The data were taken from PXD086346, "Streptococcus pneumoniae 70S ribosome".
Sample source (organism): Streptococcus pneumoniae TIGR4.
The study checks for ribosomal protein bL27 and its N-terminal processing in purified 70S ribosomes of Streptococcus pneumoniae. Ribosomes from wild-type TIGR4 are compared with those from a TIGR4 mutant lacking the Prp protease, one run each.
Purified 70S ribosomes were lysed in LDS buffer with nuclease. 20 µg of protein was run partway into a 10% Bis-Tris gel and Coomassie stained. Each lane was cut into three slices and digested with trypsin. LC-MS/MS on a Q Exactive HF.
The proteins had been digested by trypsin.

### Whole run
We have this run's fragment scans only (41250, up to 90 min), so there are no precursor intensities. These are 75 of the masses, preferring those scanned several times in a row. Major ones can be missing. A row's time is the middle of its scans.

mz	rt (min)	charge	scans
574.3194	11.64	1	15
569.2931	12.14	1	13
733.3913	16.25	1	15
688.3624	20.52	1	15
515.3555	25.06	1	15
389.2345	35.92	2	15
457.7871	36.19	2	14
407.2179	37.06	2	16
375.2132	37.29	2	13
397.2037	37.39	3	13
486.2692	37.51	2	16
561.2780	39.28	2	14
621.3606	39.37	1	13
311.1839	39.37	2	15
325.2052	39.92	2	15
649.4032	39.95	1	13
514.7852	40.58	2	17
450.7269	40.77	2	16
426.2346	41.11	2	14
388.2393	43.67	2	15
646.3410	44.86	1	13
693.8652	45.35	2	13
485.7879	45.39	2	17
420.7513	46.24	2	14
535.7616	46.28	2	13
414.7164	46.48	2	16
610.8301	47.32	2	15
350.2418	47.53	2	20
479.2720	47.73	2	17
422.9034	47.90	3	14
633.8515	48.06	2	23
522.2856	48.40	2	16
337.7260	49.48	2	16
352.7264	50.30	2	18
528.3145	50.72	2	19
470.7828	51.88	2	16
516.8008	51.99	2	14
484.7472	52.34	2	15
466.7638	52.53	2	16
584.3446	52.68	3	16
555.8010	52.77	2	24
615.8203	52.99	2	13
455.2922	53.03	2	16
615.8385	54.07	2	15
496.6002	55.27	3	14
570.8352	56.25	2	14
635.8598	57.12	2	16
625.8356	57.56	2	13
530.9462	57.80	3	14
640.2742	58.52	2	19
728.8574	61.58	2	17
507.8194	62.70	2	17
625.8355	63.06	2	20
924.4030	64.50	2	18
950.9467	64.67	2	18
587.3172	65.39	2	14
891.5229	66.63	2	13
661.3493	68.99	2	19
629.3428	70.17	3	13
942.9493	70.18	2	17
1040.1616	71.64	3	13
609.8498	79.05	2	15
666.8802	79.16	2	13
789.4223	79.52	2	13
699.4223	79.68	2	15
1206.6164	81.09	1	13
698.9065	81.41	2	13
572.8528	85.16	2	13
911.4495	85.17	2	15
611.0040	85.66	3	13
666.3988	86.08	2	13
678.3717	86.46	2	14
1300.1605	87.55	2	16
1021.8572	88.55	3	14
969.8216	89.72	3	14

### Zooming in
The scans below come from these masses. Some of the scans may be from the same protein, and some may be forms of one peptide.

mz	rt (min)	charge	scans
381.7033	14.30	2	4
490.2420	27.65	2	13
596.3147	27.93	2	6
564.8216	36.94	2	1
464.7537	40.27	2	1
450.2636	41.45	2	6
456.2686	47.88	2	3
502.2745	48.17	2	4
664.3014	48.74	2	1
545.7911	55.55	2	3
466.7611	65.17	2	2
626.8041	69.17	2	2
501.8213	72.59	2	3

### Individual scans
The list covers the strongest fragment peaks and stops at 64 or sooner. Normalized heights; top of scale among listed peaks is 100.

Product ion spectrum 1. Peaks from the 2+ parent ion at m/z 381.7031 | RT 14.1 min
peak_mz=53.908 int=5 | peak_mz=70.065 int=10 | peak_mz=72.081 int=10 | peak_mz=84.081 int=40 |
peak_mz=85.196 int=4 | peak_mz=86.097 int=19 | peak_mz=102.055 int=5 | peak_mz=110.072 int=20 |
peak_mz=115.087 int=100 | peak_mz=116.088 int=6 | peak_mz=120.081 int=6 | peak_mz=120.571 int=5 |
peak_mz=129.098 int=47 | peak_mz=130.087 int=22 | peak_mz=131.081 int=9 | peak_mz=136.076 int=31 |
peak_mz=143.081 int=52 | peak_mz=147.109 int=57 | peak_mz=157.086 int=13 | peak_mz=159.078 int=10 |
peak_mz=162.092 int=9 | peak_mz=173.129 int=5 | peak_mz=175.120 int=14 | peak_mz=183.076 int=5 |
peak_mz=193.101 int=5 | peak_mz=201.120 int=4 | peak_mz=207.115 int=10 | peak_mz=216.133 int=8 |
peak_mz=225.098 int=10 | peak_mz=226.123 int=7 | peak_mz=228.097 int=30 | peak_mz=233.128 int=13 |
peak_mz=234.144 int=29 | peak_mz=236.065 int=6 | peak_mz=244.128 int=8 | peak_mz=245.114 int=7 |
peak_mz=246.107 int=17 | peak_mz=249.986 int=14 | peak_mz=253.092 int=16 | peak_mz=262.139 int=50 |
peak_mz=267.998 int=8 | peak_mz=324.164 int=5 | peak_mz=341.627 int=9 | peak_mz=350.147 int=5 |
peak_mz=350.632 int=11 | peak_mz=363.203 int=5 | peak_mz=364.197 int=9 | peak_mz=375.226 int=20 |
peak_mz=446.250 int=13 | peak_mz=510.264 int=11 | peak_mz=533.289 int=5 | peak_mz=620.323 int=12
Peptide: AASSAIDK (0.98)
From: Small ribosomal subunit protein bS20 (rpsT, Q97RH7)
Assigned peaks: 262.139 y2 | 375.226 y3 | 533.289 y5 | 620.323 y6 | 143.081 b2 | 130.087 y1-NH3 | 244.128 y2-H2O | 245.114 y2-NH3 | 115.087 a2 | 228.097 internal-ASS-H2O | 246.107 internal-ASS | 84.081 Imm-K-NH3 | 86.097 Imm-L/I

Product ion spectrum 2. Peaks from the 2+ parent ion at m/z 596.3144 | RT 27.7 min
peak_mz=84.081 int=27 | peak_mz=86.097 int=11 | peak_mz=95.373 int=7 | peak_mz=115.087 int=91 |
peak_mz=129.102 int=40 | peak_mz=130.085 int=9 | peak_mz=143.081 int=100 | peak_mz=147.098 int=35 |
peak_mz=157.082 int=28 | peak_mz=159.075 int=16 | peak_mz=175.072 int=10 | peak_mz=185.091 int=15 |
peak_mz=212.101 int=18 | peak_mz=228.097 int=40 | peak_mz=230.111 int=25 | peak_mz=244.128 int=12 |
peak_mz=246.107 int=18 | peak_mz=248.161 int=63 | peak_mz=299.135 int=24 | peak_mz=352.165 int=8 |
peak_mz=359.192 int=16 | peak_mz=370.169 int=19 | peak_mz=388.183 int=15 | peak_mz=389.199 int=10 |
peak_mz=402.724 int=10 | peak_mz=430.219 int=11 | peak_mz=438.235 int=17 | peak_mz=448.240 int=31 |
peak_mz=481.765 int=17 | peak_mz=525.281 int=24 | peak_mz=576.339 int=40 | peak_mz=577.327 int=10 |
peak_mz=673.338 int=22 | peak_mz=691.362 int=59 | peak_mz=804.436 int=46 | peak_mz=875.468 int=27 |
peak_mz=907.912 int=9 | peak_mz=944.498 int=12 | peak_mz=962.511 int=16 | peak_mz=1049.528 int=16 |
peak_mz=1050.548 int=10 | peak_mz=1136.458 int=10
Compared with scan 1, the neutral mass is about 429.22 Da heavier. The peaks in common include that scan's b2. Shifted by that mass: scan 1's y2 to 691.362 (y6 here), y3 to 804.436 (y7 here), y5 to 962.511 (y9 here), y6 to 1049.528 (y10 here).
Peptide: AASSAIDKAETK (0.99)
From: Small ribosomal subunit protein bS20 (rpsT, Q97RH7)
Assigned peaks: 248.161 y2 | 448.240 y4 | 576.339 y5 | 691.362 y6 | 804.436 y7 | 402.724 y7++ | 875.468 y8 | 962.511 y9 | 481.765 y9++ | 1049.528 y10 | 525.281 y10++ | 143.081 b2 | 230.111 b3 | 388.183 b5 | 129.102 y1-H2O | 130.085 y1-NH3 | 359.192 y3-H2O | 673.338 y6-H2O | 944.498 y9-H2O | 212.101 b3-H2O | 299.135 b4-H2O | 370.169 b5-H2O | 115.087 a2 | 159.075 internal-AS | 175.072 internal-SS | 228.097 internal-ASS-H2O | 244.128 internal-DK | 246.107 internal-ASS | 84.081 Imm-K-NH3 | 86.097 Imm-L/I

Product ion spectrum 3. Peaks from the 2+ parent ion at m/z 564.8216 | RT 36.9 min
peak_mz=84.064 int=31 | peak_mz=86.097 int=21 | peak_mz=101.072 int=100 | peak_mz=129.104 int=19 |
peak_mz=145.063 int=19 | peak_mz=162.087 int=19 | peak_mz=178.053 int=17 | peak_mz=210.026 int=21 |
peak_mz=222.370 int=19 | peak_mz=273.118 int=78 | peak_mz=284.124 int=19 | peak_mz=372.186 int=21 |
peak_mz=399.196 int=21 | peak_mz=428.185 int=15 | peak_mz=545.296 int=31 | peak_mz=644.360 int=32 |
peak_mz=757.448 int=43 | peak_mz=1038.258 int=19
Peptide: SGQVLVNGQVK (0.99)
From: Pseudouridine synthase (rluD, A0A0H2UPM0)
Assigned peaks: 545.296 y5 | 644.360 y6 | 757.448 y7 | 145.063 b2 | 273.118 b3 | 372.186 b4 | 399.196 internal-VNGQ | 86.097 Imm-L/I

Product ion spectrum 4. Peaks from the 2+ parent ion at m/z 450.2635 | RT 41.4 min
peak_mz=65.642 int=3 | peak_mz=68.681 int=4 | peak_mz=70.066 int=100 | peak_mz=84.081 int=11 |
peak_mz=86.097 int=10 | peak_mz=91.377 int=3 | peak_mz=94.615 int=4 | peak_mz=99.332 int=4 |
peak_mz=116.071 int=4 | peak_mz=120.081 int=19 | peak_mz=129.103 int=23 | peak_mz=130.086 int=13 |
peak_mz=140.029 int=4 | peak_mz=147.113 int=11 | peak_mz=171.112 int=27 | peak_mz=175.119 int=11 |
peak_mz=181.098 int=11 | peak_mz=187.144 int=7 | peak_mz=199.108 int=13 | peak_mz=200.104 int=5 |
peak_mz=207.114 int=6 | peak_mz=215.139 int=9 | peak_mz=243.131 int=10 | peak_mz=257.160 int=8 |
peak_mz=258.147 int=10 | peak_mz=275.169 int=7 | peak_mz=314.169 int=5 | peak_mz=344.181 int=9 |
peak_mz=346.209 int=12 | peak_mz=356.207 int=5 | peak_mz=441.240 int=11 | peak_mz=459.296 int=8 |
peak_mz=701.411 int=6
Peptide: PTLEIAQK (0.99)
From: Tyrosine-protein kinase CpsD (cpsD, Q9AHD2)
Assigned peaks: 147.113 y1 | 275.169 y2 | 346.209 y3 | 459.296 y4 | 701.411 y6 | 199.108 b2 | 441.240 b4 | 129.103 y1-H2O | 130.086 y1-NH3 | 257.160 y2-H2O | 258.147 y2-NH3 | 181.098 b2-H2O | 171.112 a2 | 187.144 internal-TL-CO | 200.104 internal-AQ | 215.139 internal-TL | 314.169 internal-EIA | 344.181 internal-TLE | 70.066 Imm-P | 84.081 Imm-K-NH3 | 86.097 Imm-L/I

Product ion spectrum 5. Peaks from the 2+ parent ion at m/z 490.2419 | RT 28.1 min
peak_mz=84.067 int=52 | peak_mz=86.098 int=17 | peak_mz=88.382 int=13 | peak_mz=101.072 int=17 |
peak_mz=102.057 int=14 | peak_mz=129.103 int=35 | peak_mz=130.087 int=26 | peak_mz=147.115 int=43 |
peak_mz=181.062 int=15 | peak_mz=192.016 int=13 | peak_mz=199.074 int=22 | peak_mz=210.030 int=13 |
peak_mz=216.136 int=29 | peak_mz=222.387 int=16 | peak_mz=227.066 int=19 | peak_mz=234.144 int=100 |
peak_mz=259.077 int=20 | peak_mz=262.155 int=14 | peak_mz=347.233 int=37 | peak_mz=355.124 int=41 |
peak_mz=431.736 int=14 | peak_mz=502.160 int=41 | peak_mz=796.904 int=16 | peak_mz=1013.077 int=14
Peptide: unidentified

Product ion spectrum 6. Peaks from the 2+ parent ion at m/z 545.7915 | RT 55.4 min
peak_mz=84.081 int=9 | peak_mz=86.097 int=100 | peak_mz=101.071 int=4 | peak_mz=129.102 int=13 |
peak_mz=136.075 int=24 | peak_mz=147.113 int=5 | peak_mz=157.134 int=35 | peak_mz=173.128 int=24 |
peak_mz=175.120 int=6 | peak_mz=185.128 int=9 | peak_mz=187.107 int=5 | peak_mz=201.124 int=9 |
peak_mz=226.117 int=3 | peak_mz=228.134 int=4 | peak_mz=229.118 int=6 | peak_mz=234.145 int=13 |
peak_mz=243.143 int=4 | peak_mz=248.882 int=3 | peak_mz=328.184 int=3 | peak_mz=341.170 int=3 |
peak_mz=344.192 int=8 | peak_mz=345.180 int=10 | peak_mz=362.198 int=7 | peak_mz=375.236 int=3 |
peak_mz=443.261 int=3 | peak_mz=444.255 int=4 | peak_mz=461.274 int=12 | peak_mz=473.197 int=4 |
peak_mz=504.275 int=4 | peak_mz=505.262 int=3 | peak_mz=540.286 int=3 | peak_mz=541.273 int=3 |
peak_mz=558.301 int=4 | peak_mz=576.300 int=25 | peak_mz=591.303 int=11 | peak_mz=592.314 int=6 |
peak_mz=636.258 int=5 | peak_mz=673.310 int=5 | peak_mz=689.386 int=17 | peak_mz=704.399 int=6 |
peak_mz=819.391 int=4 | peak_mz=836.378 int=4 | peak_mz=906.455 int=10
Peptide: ALSDLSELSR (0.99)
From: Pseudouridine synthase (rluD, A0A0H2UPM0)
Assigned peaks: 175.120 y1 | 375.236 y3 | 504.275 y4 | 591.303 y5 | 704.399 y6 | 906.455 y8 | 185.128 b2 | 344.192 y6-NH3++ | 157.134 a2 | 229.118 internal-DL | 86.097 Imm-L/I
Apparently also in the isolation window: SLNKDDYIIDVQSK (3+), giving 147.113 y1 | 201.124 b2 | 234.145 y2 | 443.261 b4 | 461.274 y4 | 576.300 y5 | 689.386 y6 | 836.378 b7

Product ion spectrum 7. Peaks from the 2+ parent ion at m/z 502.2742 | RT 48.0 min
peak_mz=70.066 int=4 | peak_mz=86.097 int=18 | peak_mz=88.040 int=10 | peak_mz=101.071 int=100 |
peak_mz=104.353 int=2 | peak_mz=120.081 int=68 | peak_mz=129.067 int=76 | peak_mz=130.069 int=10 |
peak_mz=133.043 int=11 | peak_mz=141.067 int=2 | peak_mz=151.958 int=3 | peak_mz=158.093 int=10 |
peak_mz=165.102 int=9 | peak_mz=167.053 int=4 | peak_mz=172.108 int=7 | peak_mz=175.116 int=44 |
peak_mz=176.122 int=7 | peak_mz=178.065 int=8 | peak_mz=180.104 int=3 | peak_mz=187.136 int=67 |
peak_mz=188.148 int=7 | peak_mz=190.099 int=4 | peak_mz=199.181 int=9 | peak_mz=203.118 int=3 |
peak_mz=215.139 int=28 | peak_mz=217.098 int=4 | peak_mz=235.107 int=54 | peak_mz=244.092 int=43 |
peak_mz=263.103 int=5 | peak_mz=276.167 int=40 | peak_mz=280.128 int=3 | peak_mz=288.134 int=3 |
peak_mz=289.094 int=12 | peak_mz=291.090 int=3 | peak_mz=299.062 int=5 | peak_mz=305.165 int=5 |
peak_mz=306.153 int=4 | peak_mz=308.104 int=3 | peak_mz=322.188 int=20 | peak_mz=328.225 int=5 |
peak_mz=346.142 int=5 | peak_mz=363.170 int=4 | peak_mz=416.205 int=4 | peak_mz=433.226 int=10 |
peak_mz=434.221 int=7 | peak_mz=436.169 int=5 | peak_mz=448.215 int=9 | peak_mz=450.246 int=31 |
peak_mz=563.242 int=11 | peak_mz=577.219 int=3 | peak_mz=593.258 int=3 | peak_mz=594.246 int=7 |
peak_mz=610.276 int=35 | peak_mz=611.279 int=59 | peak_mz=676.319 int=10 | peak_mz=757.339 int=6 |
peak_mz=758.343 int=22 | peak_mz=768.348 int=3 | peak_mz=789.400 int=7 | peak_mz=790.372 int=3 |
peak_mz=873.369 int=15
Peptide: TLLIDGDTR (0.50); alternatively TLLLDGDTR (0.50)
From: Tyrosine-protein kinase CpsD (cpsD, Q9AHD2)
Assigned peaks under the best match: 175.116 y1 | 276.167 y2 | 448.215 y4 | 563.242 y5 | 676.319 y6 | 789.400 y7 | 215.139 b2 | 328.225 b3 | 158.093 y1-NH3 | 86.097 Imm-L/I | 88.040 Imm-D

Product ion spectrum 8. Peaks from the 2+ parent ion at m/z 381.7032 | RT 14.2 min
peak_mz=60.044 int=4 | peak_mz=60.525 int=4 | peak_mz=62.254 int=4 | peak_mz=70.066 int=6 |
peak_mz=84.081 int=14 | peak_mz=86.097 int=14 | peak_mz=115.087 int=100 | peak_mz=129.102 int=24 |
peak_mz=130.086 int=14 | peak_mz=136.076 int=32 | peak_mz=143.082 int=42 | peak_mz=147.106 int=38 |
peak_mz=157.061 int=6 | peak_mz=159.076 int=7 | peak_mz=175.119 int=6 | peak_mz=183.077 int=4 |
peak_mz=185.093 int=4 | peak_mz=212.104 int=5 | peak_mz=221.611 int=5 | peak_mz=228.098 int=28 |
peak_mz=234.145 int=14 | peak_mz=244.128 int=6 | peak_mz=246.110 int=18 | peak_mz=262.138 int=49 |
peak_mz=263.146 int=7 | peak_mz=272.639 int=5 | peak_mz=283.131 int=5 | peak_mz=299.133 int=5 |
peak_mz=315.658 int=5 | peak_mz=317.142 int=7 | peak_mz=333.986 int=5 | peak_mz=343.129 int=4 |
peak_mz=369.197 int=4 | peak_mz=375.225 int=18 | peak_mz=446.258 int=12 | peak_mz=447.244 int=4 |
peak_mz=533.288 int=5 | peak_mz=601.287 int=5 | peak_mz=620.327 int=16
Same precursor as scan 1 and at about the same time. The peaks in common include scan 1's b2, y2, y3, y5 and y6.
Peptide: AASSAIDK (0.99)
From: Small ribosomal subunit protein bS20 (rpsT, Q97RH7)
Assigned peaks: 262.138 y2 | 375.225 y3 | 446.258 y4 | 533.288 y5 | 620.327 y6 | 143.082 b2 | 317.142 b4 | 129.102 y1-H2O | 130.086 y1-NH3 | 244.128 y2-H2O | 212.104 b3-H2O | 299.133 b4-H2O | 115.087 a2 | 159.076 internal-AS | 60.044 Imm-S | 84.081 Imm-K-NH3 | 86.097 Imm-L/I

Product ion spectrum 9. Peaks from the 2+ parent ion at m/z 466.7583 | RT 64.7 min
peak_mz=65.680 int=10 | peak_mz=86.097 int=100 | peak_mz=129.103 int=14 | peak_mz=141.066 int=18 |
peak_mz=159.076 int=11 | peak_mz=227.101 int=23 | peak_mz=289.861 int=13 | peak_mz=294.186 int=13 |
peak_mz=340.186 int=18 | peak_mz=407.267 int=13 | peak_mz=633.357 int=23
Peptide: ADIPEIFK (0.90)
From: Pseudouridine synthase (rluD, A0A0H2UPM0)
Assigned peaks: 294.186 y2 | 407.267 y3 | 633.357 y5 | 129.103 y1-H2O | 159.076 a2 | 227.101 internal-PE | 340.186 internal-IPE | 86.097 Imm-L/I

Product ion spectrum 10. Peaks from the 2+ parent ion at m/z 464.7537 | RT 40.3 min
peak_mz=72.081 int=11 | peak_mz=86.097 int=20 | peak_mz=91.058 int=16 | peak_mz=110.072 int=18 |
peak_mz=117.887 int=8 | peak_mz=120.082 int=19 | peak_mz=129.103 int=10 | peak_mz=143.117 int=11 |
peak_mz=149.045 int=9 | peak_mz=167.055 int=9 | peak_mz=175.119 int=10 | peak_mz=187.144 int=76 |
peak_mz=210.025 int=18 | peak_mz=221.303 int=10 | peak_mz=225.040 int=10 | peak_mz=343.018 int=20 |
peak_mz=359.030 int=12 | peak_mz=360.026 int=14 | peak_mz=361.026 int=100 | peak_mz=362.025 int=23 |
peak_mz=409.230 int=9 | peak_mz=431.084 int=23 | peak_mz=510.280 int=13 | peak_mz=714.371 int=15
Peptide: TLGFTHPR (0.99)
From: Pseudouridine synthase (rluD, A0A0H2UPM0)
Assigned peaks: 175.119 y1 | 409.230 y3 | 510.280 y4 | 714.371 y6 | 187.144 a2 | 86.097 Imm-L/I | 110.072 Imm-H | 120.082 Imm-F

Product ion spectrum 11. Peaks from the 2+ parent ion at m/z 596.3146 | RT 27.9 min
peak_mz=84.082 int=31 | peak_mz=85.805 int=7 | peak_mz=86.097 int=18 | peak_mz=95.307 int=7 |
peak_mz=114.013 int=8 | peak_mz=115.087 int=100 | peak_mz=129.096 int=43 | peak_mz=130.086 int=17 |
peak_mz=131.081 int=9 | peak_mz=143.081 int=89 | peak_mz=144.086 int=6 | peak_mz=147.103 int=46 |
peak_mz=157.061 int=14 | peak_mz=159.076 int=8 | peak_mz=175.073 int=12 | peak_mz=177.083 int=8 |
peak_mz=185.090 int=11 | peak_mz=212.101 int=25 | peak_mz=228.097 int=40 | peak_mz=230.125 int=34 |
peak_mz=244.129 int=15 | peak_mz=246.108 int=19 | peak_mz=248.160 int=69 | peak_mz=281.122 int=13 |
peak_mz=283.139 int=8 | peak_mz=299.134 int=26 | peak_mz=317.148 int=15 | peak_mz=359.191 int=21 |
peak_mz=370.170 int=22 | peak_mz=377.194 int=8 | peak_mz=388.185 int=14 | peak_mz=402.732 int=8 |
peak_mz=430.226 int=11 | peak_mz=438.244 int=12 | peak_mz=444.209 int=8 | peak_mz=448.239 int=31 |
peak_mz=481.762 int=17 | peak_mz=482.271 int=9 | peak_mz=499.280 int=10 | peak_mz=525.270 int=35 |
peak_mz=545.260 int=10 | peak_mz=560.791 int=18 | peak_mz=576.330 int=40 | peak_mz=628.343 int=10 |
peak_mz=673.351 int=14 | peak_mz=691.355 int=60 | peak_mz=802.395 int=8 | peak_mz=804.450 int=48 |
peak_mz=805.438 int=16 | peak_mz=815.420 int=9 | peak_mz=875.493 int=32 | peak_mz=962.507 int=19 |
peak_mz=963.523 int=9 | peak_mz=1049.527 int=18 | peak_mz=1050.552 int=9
The same precursor as scan 2 and at about the same time. Shared peaks include that scan's y5, y6, y7, y7++, y9, y9++, y10 and y10++.
Peptide: AASSAIDKAETK (0.99)
From: Small ribosomal subunit protein bS20 (rpsT, Q97RH7)
Assigned peaks: 248.160 y2 | 448.239 y4 | 576.330 y5 | 691.355 y6 | 804.450 y7 | 402.732 y7++ | 875.493 y8 | 438.244 y8++ | 962.507 y9 | 481.762 y9++ | 1049.527 y10 | 525.270 y10++ | 560.791 y11++ | 143.081 b2 | 317.148 b4 | 388.185 b5 | 815.420 b9 | 130.086 y1-NH3 | 359.191 y3-H2O | 430.226 y4-H2O | 673.351 y6-H2O | 212.101 b3-H2O | 299.134 b4-H2O | 370.170 b5-H2O | 115.087 a2 | 131.081 internal-AS-CO | 159.076 internal-AS | 228.097 internal-ASS-H2O | 244.129 internal-DK | 246.108 internal-ASS | 444.209 internal-DKAE | 84.082 Imm-K-NH3 | 86.097 Imm-L/I | 144.086 b2 iso1

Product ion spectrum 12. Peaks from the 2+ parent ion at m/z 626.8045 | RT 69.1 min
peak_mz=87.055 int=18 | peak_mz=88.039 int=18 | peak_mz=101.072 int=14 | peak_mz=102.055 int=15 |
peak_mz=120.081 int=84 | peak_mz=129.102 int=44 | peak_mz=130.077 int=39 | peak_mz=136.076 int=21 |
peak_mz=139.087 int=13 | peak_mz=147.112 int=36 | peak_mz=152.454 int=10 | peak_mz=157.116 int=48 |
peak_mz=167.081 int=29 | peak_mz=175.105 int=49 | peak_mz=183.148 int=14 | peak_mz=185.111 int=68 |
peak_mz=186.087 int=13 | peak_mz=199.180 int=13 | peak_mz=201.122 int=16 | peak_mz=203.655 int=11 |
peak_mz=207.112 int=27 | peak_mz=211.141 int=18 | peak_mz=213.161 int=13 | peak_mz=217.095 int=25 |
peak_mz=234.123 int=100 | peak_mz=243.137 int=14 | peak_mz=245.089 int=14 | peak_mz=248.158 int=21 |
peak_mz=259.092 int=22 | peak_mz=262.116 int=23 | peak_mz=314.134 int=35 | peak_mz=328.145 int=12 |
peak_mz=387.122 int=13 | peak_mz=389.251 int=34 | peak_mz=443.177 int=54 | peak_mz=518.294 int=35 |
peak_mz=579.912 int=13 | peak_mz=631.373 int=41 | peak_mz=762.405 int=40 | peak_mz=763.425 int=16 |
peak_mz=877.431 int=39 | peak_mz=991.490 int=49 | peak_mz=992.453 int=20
Peptide: NFNDMIETLR (0.99)
From: Tyrosine-protein kinase CpsD (cpsD, Q9AHD2)
Assigned peaks: 389.251 y3 | 518.294 y4 | 631.373 y5 | 762.405 y6 | 877.431 y7 | 991.490 y8 | 262.116 b2 | 245.089 b2-NH3 | 87.055 a1 | 234.123 a2 | 88.039 Imm-D | 102.055 Imm-E | 120.081 Imm-F

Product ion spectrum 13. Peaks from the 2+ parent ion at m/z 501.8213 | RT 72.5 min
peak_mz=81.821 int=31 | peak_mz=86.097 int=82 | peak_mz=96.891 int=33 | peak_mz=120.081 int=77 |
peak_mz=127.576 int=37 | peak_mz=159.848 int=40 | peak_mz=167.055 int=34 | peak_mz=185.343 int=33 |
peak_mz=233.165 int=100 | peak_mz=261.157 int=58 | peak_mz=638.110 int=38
Peptide: LFLGVVLNK (0.60)
From: Tyrosine-protein kinase CpsD (cpsD, Q9AHD2), if the peptide is right
Assigned peaks: 261.157 b2 | 233.165 a2 | 86.097 Imm-L/I | 120.081 Imm-F

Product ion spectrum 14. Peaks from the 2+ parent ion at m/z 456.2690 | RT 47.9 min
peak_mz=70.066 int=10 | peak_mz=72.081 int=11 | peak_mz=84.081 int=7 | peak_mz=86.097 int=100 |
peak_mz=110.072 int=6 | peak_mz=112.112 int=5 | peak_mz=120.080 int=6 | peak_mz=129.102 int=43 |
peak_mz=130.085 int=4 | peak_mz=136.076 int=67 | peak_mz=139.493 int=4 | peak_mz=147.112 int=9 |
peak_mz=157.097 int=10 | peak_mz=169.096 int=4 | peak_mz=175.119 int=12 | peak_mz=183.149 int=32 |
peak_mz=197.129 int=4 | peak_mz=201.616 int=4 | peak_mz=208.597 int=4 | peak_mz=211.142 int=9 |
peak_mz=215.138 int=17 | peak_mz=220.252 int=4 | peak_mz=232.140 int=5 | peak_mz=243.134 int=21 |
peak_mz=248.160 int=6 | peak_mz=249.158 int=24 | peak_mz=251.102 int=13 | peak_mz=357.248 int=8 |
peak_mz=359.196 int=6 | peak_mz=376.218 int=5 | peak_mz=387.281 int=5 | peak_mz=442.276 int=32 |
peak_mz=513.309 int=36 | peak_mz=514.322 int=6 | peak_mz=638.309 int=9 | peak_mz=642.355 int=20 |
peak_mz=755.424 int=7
Peptide: GVIEAPIGR (0.99)
From: Pseudouridine synthase (rluD, A0A0H2UPM0)
Assigned peaks: 175.119 y1 | 232.140 y2 | 442.276 y4 | 513.309 y5 | 642.355 y6 | 157.097 b2 | 129.102 a2 | 169.096 internal-AP | 183.149 internal-PI-CO | 211.142 internal-PI | 215.138 internal-IE-CO | 243.134 internal-IE | 70.066 Imm-P | 72.081 Imm-V | 86.097 Imm-L/I

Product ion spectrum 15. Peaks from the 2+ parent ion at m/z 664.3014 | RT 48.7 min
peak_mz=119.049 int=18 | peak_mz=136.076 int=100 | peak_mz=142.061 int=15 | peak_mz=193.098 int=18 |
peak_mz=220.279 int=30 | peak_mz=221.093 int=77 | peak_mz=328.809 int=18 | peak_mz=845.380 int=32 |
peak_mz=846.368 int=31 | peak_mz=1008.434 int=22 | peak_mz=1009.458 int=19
Peptide: YGVYGSYGNYGK (0.90)
From: Tyrosine-protein kinase CpsD (cpsD, Q9AHD2)
Assigned peaks: 845.380 y8 | 1008.434 y9 | 221.093 b2 | 193.098 a2 | 136.076 Imm-Y

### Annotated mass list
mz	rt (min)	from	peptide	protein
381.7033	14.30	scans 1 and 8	AASSAIDK	rpsT
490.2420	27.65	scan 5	no label	-
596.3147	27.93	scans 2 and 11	AASSAIDKAETK	rpsT
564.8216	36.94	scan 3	SGQVLVNGQVK	rluD
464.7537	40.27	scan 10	TLGFTHPR	rluD
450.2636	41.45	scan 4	PTLEIAQK	cpsD
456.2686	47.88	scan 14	GVIEAPIGR	rluD
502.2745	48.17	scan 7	TLLIDGDTR (I or L uncertain)	cpsD
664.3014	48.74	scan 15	YGVYGSYGNYGK	cpsD
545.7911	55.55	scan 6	ALSDLSELSR	rluD
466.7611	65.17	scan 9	ADIPEIFK	rluD
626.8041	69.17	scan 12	NFNDMIETLR	cpsD
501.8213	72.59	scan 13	LFLGVVLNK (uncertain)	cpsD, if the peptide is right

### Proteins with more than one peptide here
- Scans 1, 2, 8 and 11: 2 peptides of Small ribosomal subunit protein bS20 (rpsT, Q97RH7). These scans cover residues 46-57 of its 78 residues.
- Scans 3, 6, 9, 10 and 14: 5 peptides of Pseudouridine synthase (rluD, A0A0H2UPM0). These scans cover residues 15-24, 33-43, 177-185, 264-271 and 280-287 of its 295 residues.
- Scans 4, 7, 12 and 15: 4 peptides of Tyrosine-protein kinase CpsD (cpsD, Q9AHD2). These scans cover residues 2-9, 67-75, 134-143 and 215-226 of its 227 residues. Scan 13 may belong here too.